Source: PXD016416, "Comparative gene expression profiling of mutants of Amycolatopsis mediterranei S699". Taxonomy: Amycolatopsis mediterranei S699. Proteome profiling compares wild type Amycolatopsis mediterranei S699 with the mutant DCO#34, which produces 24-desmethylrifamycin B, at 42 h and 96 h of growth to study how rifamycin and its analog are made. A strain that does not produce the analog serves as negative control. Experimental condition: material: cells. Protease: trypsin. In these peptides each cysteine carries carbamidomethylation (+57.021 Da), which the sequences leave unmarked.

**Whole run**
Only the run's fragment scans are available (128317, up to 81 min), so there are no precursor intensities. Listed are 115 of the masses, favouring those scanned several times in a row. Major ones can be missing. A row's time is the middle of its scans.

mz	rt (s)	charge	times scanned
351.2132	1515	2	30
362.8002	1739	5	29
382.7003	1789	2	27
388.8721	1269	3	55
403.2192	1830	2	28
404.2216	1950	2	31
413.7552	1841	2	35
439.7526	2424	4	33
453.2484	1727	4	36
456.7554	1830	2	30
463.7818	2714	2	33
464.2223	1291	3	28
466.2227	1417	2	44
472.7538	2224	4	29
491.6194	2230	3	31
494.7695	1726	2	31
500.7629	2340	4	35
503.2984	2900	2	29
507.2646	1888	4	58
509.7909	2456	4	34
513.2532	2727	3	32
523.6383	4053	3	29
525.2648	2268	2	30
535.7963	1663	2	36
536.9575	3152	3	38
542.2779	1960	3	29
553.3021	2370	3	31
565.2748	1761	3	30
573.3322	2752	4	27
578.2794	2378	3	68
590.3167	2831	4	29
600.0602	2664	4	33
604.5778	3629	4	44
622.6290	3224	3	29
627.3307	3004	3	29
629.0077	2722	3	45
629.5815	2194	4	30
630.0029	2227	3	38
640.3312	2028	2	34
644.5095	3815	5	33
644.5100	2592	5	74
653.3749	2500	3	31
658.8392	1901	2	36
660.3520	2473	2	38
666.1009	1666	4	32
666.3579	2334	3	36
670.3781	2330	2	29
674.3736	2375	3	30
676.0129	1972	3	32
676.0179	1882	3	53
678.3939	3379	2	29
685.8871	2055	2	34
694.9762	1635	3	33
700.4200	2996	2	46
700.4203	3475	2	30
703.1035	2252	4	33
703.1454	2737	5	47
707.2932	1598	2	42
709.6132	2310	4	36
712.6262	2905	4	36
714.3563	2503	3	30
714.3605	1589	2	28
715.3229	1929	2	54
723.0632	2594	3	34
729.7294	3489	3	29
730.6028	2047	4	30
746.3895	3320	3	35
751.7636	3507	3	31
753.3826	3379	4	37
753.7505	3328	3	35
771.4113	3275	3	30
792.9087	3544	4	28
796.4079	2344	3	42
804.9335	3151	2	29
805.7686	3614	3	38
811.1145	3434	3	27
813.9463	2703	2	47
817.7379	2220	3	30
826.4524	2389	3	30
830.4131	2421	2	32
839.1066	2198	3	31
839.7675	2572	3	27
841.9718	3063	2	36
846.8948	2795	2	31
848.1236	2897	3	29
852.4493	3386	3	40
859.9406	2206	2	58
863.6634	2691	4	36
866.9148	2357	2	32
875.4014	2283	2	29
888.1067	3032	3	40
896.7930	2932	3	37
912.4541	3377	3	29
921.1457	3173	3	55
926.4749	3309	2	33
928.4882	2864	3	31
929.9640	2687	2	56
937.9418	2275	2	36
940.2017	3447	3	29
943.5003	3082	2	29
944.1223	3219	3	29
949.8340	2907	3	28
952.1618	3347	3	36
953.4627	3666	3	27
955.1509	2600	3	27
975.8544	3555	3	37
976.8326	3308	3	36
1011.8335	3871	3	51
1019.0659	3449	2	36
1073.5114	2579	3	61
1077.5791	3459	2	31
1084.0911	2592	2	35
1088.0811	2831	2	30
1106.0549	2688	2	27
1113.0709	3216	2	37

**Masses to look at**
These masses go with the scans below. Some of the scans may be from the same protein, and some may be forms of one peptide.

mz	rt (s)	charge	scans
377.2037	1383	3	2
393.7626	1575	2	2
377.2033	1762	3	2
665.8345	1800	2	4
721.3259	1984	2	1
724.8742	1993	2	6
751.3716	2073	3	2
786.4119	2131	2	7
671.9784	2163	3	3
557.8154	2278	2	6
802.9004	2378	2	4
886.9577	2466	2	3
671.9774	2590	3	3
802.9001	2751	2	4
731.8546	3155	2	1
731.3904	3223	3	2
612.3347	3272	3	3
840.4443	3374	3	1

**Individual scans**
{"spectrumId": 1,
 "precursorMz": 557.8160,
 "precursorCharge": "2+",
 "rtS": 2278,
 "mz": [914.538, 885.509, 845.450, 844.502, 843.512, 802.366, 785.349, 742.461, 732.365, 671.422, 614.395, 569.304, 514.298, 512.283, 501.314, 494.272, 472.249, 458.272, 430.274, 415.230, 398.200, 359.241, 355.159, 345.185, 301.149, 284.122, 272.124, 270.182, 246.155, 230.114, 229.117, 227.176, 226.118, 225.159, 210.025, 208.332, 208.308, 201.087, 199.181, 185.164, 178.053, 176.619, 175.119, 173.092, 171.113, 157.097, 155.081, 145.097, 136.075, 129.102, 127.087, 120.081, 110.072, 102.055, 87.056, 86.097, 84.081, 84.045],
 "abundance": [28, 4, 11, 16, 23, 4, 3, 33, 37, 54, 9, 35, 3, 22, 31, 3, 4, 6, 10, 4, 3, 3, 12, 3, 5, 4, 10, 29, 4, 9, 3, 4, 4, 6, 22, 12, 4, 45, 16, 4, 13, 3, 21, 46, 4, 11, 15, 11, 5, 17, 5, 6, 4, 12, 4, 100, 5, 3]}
Sequence: AEATAGLAALAR
Assignment confidence: confident, 99%
Protein: 6-deoxyerythronolide-B synthase (RAM_03170, A0A9R0NR77)
Ion assignments: 175.119 y1; 246.155 y2; 359.241 y3; 430.274 y4; 501.314 y5; 614.395 y6; 671.422 y7; 742.461 y8; 843.512 y9; 914.538 y10; 201.087 b2; 272.124 b3; 355.159 b4-H2O; 173.092 a2; 171.113 int GL; 230.114 int TAG; 301.149 int ATAG; 84.045 imm E-H2O; 86.097 imm L/I; 102.055 imm E

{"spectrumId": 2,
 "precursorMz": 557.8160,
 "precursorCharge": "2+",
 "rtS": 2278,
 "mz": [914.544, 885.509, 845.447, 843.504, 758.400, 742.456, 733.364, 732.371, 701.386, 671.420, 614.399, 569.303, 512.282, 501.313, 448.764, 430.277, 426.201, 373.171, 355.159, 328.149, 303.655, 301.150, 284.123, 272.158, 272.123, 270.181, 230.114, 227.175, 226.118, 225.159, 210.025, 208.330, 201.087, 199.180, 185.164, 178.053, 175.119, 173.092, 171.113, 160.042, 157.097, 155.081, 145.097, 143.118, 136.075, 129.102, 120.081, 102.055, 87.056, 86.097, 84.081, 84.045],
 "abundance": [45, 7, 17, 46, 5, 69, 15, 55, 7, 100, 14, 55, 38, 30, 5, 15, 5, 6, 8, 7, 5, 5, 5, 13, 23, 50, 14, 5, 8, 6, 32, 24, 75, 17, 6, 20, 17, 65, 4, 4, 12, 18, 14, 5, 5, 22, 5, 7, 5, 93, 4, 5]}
The same precursor as scan 1 and at about the same time. Shared peaks include scan 1's y1, y4, y5, y6, y7, y8, y9 and y10.
Sequence: AEATAGLAALAR
Assignment confidence: confident, 99%
Protein: 6-deoxyerythronolide-B synthase (RAM_03170, A0A9R0NR77)
Ion assignments: 175.119 y1; 430.277 y4; 501.313 y5; 614.399 y6; 671.420 y7; 742.456 y8; 843.504 y9; 914.544 y10; 201.087 b2; 272.123 b3; 373.171 b4; 448.764 y10-H2O(2+); 355.159 b4-H2O; 426.201 b5-H2O; 173.092 a2; 143.118 int GL-CO; 171.113 int GL; 230.114 int TAG; 301.150 int ATAG; 84.045 imm E-H2O; 86.097 imm L/I; 102.055 imm E

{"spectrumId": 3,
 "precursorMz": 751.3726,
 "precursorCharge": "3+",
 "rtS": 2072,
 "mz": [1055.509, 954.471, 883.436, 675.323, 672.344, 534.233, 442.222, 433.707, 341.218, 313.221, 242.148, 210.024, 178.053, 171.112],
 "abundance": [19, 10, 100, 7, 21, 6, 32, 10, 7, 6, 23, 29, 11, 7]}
Sequence: GIAVNQDGASNGLTAPNGPSQQR
Assignment confidence: probable, 90%
Protein: 6-deoxyerythronolide-B synthase (RAM_03170, A0A9R0NR77)
Ion assignments: 672.344 y6; 883.436 y8; 442.222 y8(2+); 954.471 y9; 1055.509 y10; 171.112 b2; 242.148 b3; 341.218 b4; 433.707 y8-NH3(2+); 313.221 a4

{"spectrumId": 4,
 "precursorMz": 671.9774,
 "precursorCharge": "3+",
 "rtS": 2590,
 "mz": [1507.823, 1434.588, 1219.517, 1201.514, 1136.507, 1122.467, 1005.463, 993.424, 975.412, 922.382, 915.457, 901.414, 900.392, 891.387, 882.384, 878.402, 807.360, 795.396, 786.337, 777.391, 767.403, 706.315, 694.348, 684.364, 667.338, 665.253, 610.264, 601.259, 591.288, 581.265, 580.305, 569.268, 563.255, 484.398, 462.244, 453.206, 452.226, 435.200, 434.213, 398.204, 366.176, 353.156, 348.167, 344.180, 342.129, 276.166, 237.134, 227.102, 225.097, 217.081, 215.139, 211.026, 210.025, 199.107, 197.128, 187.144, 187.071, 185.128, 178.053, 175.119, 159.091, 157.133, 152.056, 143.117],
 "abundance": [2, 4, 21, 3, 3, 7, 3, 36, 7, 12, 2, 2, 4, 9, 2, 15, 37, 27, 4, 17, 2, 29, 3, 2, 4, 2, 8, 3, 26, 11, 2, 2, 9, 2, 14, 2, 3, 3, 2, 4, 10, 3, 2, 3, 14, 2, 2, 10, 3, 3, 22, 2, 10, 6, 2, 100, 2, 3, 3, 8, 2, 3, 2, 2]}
Sequence: TLEVHSQPEDATDEWTR
Assignment confidence: confident, 99%
Protein: 6-deoxyerythronolide-B synthase (RAM_03170, A0A9R0NR77)
Ion assignments: 175.119 y1; 276.166 y2; 462.244 y3; 591.288 y4; 706.315 y5; 807.360 y6; 878.402 y7; 993.424 y8; 1122.467 y9; 1219.517 y10; 610.264 y10(2+); 786.337 y13(2+); 900.392 y15(2+); 215.139 b2; 344.180 b3; 580.305 b5; 667.338 b6; 795.396 b7; 398.204 b7(2+); 1136.507 b10; 975.412 y8-H2O; 1201.514 y10-H2O; 601.259 y10-H2O(2+); 891.387 y15-H2O(2+); 197.128 b2-H2O; 777.391 b7-H2O; 187.144 a2; 767.403 a7; 187.071 int DA; 199.107 int PE-CO; 217.081 int TD; 225.097 int HS; 227.102 int PE; 237.134 int VH; 342.129 int PED; 348.167 int EVH-H2O; 353.156 int HSQ; 366.176 int EVH; 452.226 int VHSQ; 453.206 int EVHS; 159.091 imm W

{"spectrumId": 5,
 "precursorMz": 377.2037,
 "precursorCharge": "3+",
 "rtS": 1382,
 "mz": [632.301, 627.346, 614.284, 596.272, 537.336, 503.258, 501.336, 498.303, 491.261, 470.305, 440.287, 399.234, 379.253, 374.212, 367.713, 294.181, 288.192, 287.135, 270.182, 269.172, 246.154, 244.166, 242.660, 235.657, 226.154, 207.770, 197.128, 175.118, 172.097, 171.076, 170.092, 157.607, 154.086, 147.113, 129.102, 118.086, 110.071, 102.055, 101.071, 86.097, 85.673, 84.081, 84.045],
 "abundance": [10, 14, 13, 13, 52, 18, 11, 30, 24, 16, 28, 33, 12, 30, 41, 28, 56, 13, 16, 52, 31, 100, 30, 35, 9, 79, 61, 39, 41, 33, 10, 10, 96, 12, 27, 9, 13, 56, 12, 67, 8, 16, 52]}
Sequence: LREVEEQAR
Assignment confidence: confident, 99%
Protein: 6-deoxyerythronolide-B synthase (RAM_03170, A0A9R0NR77)
Ion assignments: 175.118 y1; 246.154 y2; 374.212 y3; 503.258 y4; 632.301 y5; 399.234 b3; 498.303 b4; 627.346 b5; 614.284 y5-H2O; 470.305 a4; 84.045 imm E-H2O; 86.097 imm L/I; 101.071 imm Q; 102.055 imm E

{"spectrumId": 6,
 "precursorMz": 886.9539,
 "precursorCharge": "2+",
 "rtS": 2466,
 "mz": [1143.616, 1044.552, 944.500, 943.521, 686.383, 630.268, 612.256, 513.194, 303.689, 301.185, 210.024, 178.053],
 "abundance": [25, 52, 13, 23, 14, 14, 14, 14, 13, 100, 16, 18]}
Sequence: GESAADVVTGTVAASGVPGK
Assignment confidence: probable, 90%
Protein: 6-deoxyerythronolide-B synthase (RAM_03170, A0A9R0NR77)
Ion assignments: 301.185 y3; 686.383 y8; 943.521 y11; 1044.552 y12; 1143.616 y13; 630.268 b7; 513.194 b6-H2O; 612.256 b7-H2O

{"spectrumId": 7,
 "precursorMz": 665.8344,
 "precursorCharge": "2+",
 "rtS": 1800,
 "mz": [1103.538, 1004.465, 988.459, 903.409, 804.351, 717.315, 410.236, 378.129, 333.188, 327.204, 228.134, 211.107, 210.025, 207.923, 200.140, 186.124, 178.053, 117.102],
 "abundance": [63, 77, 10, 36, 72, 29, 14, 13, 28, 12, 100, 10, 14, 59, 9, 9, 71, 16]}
Sequence: VQVTVSGPDDGTR
Assignment confidence: confident, 99%
Protein: 6-deoxyerythronolide-B synthase (RAM_03170, A0A9R0NR77)
Ion assignments: 333.188 y3; 717.315 y7; 804.351 y8; 903.409 y9; 1004.465 y10; 1103.538 y11; 228.134 b2; 327.204 b3; 211.107 b2-NH3; 410.236 b4-H2O; 200.140 a2

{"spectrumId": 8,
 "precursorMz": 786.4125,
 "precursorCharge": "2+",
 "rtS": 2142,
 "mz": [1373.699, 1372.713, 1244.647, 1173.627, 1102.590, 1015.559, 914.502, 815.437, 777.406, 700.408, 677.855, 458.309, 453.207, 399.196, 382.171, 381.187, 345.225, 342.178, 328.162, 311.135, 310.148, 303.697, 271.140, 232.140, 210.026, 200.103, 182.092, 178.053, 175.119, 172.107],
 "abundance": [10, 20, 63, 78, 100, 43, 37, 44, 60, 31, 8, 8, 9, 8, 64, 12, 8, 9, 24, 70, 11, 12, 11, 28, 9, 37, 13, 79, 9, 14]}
Sequence: QAQAASTVDNQLLGR
Assignment confidence: confident, 99%
Protein: 6-deoxyerythronolide-B synthase (RAM_03170, A0A9R0NR77)
Ion assignments: 175.119 y1; 232.140 y2; 345.225 y3; 458.309 y4; 700.408 y6; 815.437 y7; 914.502 y8; 1015.559 y9; 1102.590 y10; 1173.627 y11; 1244.647 y12; 1372.713 y13; 200.103 b2; 328.162 b3; 399.196 b4; 677.855 y13-H2O(2+); 182.092 b2-H2O; 310.148 b3-H2O; 311.135 b3-NH3; 381.187 b4-H2O; 382.171 b4-NH3; 453.207 b5-NH3; 172.107 a2; 777.406 precursor-H2O(2+); 271.140 int AQA; 342.178 int AQAA

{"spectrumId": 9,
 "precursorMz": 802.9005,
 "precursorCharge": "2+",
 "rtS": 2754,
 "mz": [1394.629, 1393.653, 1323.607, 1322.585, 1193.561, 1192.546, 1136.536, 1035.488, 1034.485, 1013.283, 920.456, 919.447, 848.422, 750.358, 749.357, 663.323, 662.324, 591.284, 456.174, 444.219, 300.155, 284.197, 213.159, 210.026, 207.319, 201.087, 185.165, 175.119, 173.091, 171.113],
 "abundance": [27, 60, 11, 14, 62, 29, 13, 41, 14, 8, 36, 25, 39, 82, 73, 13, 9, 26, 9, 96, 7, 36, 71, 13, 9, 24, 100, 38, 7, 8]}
Sequence: LVAEGTDAVSAFPGDR
Assignment confidence: confident, 99%
Protein: 6-deoxyerythronolide-B synthase (RAM_03170, A0A9R0NR77)
Ion assignments: 175.119 y1; 444.219 y4; 591.284 y5; 662.324 y6; 749.357 y7; 848.422 y8; 919.447 y9; 1034.485 y10; 1192.546 y12; 213.159 b2; 284.197 b3; 185.165 a2; 171.113 int VA; 173.091 int AE-CO; 201.087 int AE; 300.155 int VAE

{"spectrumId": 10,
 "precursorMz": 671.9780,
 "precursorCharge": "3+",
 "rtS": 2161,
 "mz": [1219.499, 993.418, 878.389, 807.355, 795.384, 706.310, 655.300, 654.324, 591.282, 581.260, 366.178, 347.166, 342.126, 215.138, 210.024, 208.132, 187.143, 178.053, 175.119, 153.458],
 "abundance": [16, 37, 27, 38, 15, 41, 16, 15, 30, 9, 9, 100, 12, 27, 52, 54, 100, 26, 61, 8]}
Same precursor as scan 4, but 7 min earlier. The peaks in common include that scan's b7, y1, y4, y5, y6, y7, y8 and y10.
Sequence: TLEVHSQPEDATDEWTR
Assignment confidence: confident, 99%
Protein: 6-deoxyerythronolide-B synthase (RAM_03170, A0A9R0NR77)
Ion assignments: 175.119 y1; 591.282 y4; 706.310 y5; 807.355 y6; 878.389 y7; 993.418 y8; 1219.499 y10; 215.138 b2; 795.384 b7; 187.143 a2; 342.126 int PED

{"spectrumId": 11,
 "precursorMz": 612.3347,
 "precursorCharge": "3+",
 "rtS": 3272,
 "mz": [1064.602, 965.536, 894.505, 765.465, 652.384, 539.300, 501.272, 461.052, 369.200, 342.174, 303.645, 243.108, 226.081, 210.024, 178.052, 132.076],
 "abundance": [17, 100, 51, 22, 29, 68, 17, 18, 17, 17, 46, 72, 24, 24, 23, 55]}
Sequence: NQVGFGPAVAELLGLGHR
Assignment confidence: confident, 99%
Protein: 6-deoxyerythronolide-B synthase (RAM_03170, A0A9R0NR77)
Ion assignments: 369.200 y3; 539.300 y5; 652.384 y6; 765.465 y7; 894.505 y8; 965.536 y9; 1064.602 y10; 243.108 b2; 342.174 b3; 226.081 b2-NH3

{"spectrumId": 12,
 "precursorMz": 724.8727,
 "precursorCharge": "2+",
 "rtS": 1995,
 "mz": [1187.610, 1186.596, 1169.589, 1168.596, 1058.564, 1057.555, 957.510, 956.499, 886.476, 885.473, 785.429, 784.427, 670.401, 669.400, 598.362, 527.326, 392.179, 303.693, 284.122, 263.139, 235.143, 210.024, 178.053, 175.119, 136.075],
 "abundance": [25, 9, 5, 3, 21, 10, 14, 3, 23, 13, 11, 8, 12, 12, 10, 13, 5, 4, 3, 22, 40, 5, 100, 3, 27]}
Sequence: YVETATDAAGPVVR
Assignment confidence: confident, 99%
Protein: 6-deoxyerythronolide-B synthase (RAM_03170, A0A9R0NR77)
Ion assignments: 175.119 y1; 527.326 y5; 598.362 y6; 669.400 y7; 784.427 y8; 885.473 y9; 1057.555 y11; 1186.596 y12; 263.139 b2; 392.179 b3; 1168.596 y12-H2O; 235.143 a2; 136.075 imm Y

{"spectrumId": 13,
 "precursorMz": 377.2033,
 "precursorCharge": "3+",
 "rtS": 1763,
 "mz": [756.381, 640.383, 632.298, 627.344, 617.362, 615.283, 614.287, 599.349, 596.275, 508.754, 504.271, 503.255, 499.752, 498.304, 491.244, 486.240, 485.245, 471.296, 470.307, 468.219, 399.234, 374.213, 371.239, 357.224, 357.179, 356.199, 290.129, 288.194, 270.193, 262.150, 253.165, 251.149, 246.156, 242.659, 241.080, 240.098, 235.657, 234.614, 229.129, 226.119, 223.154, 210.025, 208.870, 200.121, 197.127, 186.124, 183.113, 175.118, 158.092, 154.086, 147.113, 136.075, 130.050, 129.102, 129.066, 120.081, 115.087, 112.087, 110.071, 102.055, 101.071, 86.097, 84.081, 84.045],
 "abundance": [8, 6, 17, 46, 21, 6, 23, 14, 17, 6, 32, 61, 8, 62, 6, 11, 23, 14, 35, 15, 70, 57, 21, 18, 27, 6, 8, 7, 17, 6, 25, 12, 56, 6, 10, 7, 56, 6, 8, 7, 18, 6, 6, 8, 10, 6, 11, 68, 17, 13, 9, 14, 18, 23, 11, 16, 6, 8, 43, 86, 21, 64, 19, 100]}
The same precursor as scan 5, but 6 min later. Shared peaks include that scan's b3, b4, b5, y1, y2, y3, y4 and y5.
Sequence: LREVEEQAR
Assignment confidence: confident, 99%
Protein: 6-deoxyerythronolide-B synthase (RAM_03170, A0A9R0NR77)
Ion assignments: 175.118 y1; 246.156 y2; 374.213 y3; 503.255 y4; 632.298 y5; 508.754 y8(2+); 270.193 b2; 399.234 b3; 200.121 b3(2+); 498.304 b4; 627.344 b5; 756.381 b6; 158.092 y1-NH3; 229.129 y2-NH3; 485.245 y4-H2O; 614.287 y5-H2O; 357.179 y6-H2O(2+); 499.752 y8-H2O(2+); 253.165 b2-NH3; 371.239 a3; 470.307 a4; 599.349 a5; 84.045 imm E-H2O; 86.097 imm L/I; 101.071 imm Q; 102.055 imm E; 112.087 imm R-NH3

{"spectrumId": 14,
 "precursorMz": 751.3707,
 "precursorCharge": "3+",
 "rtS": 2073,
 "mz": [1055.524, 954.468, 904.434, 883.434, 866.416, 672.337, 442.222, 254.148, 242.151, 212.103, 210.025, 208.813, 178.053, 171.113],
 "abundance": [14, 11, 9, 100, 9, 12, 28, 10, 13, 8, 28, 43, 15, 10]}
Same precursor as scan 3 and at about the same time. Shared peaks include that scan's b2, b3, y6, y8, y8(2+), y9 and y10.
Sequence: GIAVNQDGASNGLTAPNGPSQQR
Assignment confidence: probable, 90%
Protein: 6-deoxyerythronolide-B synthase (RAM_03170, A0A9R0NR77)
Ion assignments: 672.337 y6; 883.434 y8; 442.222 y8(2+); 954.468 y9; 1055.524 y10; 171.113 b2; 242.151 b3; 866.416 y8-NH3; 212.103 int PN

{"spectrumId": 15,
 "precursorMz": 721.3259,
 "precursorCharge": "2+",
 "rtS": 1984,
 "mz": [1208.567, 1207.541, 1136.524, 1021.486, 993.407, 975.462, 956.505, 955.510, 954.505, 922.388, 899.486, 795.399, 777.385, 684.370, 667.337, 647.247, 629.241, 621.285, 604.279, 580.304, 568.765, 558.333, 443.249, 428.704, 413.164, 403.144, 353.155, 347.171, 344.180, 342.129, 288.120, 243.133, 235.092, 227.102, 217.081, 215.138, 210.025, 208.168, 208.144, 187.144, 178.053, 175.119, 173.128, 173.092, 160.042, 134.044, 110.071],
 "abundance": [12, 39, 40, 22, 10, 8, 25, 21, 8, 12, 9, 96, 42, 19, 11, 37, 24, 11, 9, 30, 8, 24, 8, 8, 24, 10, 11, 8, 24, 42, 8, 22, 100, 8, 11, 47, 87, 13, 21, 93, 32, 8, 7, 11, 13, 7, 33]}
Against scan 4, the neutral mass is about 572.27 Da lighter. Recurring here: scan 4's b2, b3, b5, b6, b7 and b10. Shifted by that mass: scan 4's y5 to 134.044 (y1 here), y6 to 235.092 (y2 here), y10 to 647.247 (y6 here).
Sequence: TLEVHSQPEDATD
Assignment confidence: confident, 99%
Protein: 6-deoxyerythronolide-B synthase (RAM_03170, A0A9R0NR77)
Ion assignments: 134.044 y1; 235.092 y2; 647.247 y6; 215.138 b2; 344.180 b3; 443.249 b4; 580.304 b5; 667.337 b6; 795.399 b7; 1021.486 b9; 1136.524 b10; 568.765 b10(2+); 1207.541 b11; 604.279 b11(2+); 217.081 y2-H2O; 288.120 y3-H2O; 403.144 y4-H2O; 629.241 y6-H2O; 777.385 b7-H2O; 187.144 a2; 173.092 int AT; 227.102 int PE; 243.133 int LE; 342.129 int PED; 353.155 int HSQ; 413.164 int PEDA; 110.071 imm H

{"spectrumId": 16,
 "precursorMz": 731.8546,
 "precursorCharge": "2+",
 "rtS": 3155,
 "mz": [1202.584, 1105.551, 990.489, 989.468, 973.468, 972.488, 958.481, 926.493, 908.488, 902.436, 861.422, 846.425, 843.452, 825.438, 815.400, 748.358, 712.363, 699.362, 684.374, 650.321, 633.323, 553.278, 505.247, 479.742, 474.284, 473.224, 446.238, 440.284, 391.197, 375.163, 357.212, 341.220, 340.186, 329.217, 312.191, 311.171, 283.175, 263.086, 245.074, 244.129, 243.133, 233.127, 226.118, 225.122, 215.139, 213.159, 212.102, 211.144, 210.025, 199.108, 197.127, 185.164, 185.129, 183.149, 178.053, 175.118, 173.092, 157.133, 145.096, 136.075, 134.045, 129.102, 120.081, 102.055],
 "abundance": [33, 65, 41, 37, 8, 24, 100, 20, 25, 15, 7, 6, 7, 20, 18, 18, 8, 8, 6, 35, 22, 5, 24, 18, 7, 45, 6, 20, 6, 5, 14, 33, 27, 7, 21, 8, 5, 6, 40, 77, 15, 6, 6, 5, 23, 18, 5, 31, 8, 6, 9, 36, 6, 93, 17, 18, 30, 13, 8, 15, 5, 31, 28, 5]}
Sequence: YPGGVSSPEDLWR
Assignment confidence: probable, 90%
Protein: 6-deoxyerythronolide-B synthase (RAM_03170, A0A9R0NR77)
Ion assignments: 175.118 y1; 474.284 y3; 815.400 y6; 902.436 y7; 989.468 y8; 1202.584 y11; 650.321 y12(2+); 375.163 b4; 233.127 a2; 102.055 imm E; 136.075 imm Y

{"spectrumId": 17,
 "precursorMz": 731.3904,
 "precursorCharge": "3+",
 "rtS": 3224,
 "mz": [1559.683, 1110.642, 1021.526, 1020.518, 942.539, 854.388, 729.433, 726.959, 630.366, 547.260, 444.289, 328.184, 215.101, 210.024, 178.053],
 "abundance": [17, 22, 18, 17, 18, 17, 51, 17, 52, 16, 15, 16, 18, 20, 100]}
Sequence: GAVPAGDTPVTDPAAAAVWGLVR via the M+1 peak
Assignment confidence: possible, 60%
Protein: 6-deoxyerythronolide-B synthase (RAM_03170, A0A9R0NR77), if the peptide is right
Ion assignments: 444.289 y4; 630.366 y5; 729.433 y6; 942.539 y9; 1110.642 y11

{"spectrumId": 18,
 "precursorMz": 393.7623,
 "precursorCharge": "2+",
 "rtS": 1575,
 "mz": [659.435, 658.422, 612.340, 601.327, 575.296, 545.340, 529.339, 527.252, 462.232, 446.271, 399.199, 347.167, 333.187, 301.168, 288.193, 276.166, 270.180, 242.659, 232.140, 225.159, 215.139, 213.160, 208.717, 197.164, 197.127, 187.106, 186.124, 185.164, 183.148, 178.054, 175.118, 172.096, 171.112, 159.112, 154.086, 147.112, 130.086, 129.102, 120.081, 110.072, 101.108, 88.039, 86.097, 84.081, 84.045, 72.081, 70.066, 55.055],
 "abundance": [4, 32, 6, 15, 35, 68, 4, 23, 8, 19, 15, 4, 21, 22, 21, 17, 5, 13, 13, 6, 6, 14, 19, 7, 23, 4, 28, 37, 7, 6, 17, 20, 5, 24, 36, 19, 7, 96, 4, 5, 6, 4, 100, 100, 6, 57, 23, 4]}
Sequence: KLVLASR
Assignment confidence: probable, 95%
Protein: 6-deoxyerythronolide-B synthase (RAM_03170, A0A9R0NR77)
Ion assignments: 175.118 y1; 333.187 y3; 446.271 y4; 545.340 y5; 658.422 y6; 225.159 b2-NH3; 101.108 a1; 72.081 imm V; 84.081 imm K-NH3; 86.097 imm L/I

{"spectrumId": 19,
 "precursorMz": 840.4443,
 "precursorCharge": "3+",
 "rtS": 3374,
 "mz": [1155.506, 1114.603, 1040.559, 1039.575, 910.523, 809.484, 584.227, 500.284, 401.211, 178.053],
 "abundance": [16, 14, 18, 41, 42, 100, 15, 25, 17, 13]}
Sequence: AGDEAGTPVLDELVIETPLVVPER
Assignment confidence: probable, 90%
Protein: 6-deoxyerythronolide-B synthase (RAM_03170, A0A9R0NR77)
Ion assignments: 401.211 y3; 500.284 y4; 809.484 y7; 910.523 y8; 1039.575 y9; 1155.506 b12; 584.227 b7-H2O

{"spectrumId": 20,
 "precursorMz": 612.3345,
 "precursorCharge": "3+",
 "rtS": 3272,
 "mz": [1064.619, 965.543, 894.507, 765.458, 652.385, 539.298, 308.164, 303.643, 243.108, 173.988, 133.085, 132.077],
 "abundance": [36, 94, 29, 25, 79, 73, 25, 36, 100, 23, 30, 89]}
Same precursor as scan 11 and at about the same time. Recurring here: that scan's b2, y5, y6, y7, y8, y9 and y10.
Sequence: NQVGFGPAVAELLGLGHR
Assignment confidence: probable, 90%
Protein: 6-deoxyerythronolide-B synthase (RAM_03170, A0A9R0NR77)
Ion assignments: 539.298 y5; 652.385 y6; 765.458 y7; 894.507 y8; 965.543 y9; 1064.619 y10; 243.108 b2

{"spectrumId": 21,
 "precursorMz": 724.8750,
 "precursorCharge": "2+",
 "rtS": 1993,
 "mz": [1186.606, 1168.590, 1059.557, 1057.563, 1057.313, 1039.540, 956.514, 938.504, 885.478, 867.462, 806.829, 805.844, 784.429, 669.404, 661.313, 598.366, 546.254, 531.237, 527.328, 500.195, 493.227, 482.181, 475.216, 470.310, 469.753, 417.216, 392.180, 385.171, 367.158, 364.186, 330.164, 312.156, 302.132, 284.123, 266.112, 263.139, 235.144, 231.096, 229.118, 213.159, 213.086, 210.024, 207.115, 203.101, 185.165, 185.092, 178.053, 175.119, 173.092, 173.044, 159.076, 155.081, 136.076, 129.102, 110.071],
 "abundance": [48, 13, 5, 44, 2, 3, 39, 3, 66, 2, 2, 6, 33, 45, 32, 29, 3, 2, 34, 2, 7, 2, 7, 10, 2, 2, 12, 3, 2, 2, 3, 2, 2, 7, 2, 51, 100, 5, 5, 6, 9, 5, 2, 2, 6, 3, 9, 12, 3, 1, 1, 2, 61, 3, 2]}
The same precursor as scan 12 and at about the same time. The peaks in common include scan 12's y1, y5, y6, y7, y8, y9, y11 and y12.
Sequence: YVETATDAAGPVVR
Assignment confidence: confident, 99%
Protein: 6-deoxyerythronolide-B synthase (RAM_03170, A0A9R0NR77)
Ion assignments: 175.119 y1; 470.310 y4; 527.328 y5; 598.366 y6; 669.404 y7; 784.429 y8; 885.478 y9; 956.514 y10; 1057.563 y11; 1186.606 y12; 263.139 b2; 392.180 b3; 493.227 b4; 867.462 y9-H2O; 938.504 y10-H2O; 469.753 y10-H2O(2+); 1168.590 y12-H2O; 475.216 b4-H2O; 546.254 b5-H2O; 235.144 a2; 364.186 a3; 155.081 int GP; 173.092 int TA; 203.101 int ET-CO; 213.086 int ET-H2O; 229.118 int VE; 231.096 int ET; 284.123 int ETA-H2O; 302.132 int ETA; 312.156 int VET-H2O; 330.164 int VET; 136.076 imm Y

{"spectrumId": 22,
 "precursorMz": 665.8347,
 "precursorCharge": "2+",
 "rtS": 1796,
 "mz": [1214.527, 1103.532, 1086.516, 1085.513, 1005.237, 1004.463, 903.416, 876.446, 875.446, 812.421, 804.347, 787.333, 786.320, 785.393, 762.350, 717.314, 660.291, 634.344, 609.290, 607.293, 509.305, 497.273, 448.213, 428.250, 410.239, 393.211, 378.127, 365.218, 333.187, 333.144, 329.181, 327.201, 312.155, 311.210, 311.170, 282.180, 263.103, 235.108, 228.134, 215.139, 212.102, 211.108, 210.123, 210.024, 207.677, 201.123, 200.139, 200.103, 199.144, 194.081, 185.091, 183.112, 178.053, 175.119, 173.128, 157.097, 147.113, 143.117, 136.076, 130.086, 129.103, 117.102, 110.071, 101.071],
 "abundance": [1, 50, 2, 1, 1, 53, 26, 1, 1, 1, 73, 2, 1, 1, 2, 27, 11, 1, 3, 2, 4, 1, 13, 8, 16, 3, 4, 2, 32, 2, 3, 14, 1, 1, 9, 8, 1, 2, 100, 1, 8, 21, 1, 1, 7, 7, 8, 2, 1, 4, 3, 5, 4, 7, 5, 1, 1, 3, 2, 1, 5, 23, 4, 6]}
The same precursor as scan 7 and at about the same time. Recurring here: scan 7's b2, b3, y3, y7, y8, y9, y10 and y11.
Sequence: VQVTVSGPDDGTR
Assignment confidence: confident, 99%
Protein: 6-deoxyerythronolide-B synthase (RAM_03170, A0A9R0NR77)
Ion assignments: 175.119 y1; 333.187 y3; 448.213 y4; 660.291 y6; 717.314 y7; 804.347 y8; 903.416 y9; 1004.463 y10; 1103.532 y11; 228.134 b2; 327.201 b3; 428.250 b4; 1085.513 y11-H2O; 607.293 y12-H2O(2+); 210.123 b2-H2O; 211.108 b2-NH3; 410.239 b4-H2O; 509.305 b5-H2O; 200.139 a2; 173.128 int VT-CO; 183.112 int VT-H2O; 201.123 int VT; 311.170 int QVT-H2O; 329.181 int QVT; 101.071 imm Q; 1086.516 y11-H2O+i

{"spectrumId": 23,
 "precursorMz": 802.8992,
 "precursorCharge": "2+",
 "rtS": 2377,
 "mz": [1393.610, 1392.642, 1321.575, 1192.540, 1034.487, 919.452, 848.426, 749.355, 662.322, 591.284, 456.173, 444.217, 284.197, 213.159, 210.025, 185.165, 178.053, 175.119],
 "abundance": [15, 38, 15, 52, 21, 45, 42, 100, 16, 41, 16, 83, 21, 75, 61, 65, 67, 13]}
The same precursor as scan 9, but 6 min earlier. Recurring here: scan 9's y4, y5, y6, y7, y8, y9, y10 and y12.
Sequence: LVAEGTDAVSAFPGDR
Assignment confidence: confident, 99%
Protein: 6-deoxyerythronolide-B synthase (RAM_03170, A0A9R0NR77)
Ion assignments: 175.119 y1; 444.217 y4; 591.284 y5; 662.322 y6; 749.355 y7; 848.426 y8; 919.452 y9; 1034.487 y10; 1192.540 y12; 1392.642 y14; 213.159 b2; 284.197 b3; 185.165 a2

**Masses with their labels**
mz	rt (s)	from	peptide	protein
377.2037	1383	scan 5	LREVEEQAR	6-deoxyerythronolide-B synthase (A0A9R0NR77)
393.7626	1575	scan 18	KLVLASR	6-deoxyerythronolide-B synthase (A0A9R0NR77)
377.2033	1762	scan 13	LREVEEQAR	6-deoxyerythronolide-B synthase (A0A9R0NR77)
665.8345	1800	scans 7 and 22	VQVTVSGPDDGTR	6-deoxyerythronolide-B synthase (A0A9R0NR77)
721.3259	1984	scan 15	TLEVHSQPEDATD	6-deoxyerythronolide-B synthase (A0A9R0NR77)
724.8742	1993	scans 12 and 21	YVETATDAAGPVVR	6-deoxyerythronolide-B synthase (A0A9R0NR77)
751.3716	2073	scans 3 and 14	GIAVNQDGASNGLTAPNGPSQQR	6-deoxyerythronolide-B synthase (A0A9R0NR77)
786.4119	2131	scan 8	QAQAASTVDNQLLGR	6-deoxyerythronolide-B synthase (A0A9R0NR77)
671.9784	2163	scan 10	TLEVHSQPEDATDEWTR	6-deoxyerythronolide-B synthase (A0A9R0NR77)
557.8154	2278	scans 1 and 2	AEATAGLAALAR	6-deoxyerythronolide-B synthase (A0A9R0NR77)
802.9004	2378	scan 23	LVAEGTDAVSAFPGDR	6-deoxyerythronolide-B synthase (A0A9R0NR77)
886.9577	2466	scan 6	GESAADVVTGTVAASGVPGK	6-deoxyerythronolide-B synthase (A0A9R0NR77)
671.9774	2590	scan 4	TLEVHSQPEDATDEWTR	6-deoxyerythronolide-B synthase (A0A9R0NR77)
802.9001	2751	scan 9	LVAEGTDAVSAFPGDR	6-deoxyerythronolide-B synthase (A0A9R0NR77)
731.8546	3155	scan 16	YPGGVSSPEDLWR	6-deoxyerythronolide-B synthase (A0A9R0NR77)
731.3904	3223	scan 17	GAVPAGDTPVTDPAAAAVWGLVR via the M+1 peak (uncertain)	6-deoxyerythronolide-B synthase (A0A9R0NR77), if the peptide is right
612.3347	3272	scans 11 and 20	NQVGFGPAVAELLGLGHR	6-deoxyerythronolide-B synthase (A0A9R0NR77)
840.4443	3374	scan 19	AGDEAGTPVLDELVIETPLVVPER	6-deoxyerythronolide-B synthase (A0A9R0NR77)

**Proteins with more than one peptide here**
- Scans 1, 2, 3, 4, 5, 6, 7, 8, 9, 10, 11, 12, 13, 14, 15, 16, 18, 19, 20, 21, 22 and 23: 14 peptides of 6-deoxyerythronolide-B synthase (RAM_03170, A0A9R0NR77). These scans cover residues 25-33, 45-73, 297-319, 530-561, 808-825, 906-919, 963-986, 991-1020, 1326-1332 and 1548-1562 of its 1728 residues. Scan 17 may belong here too.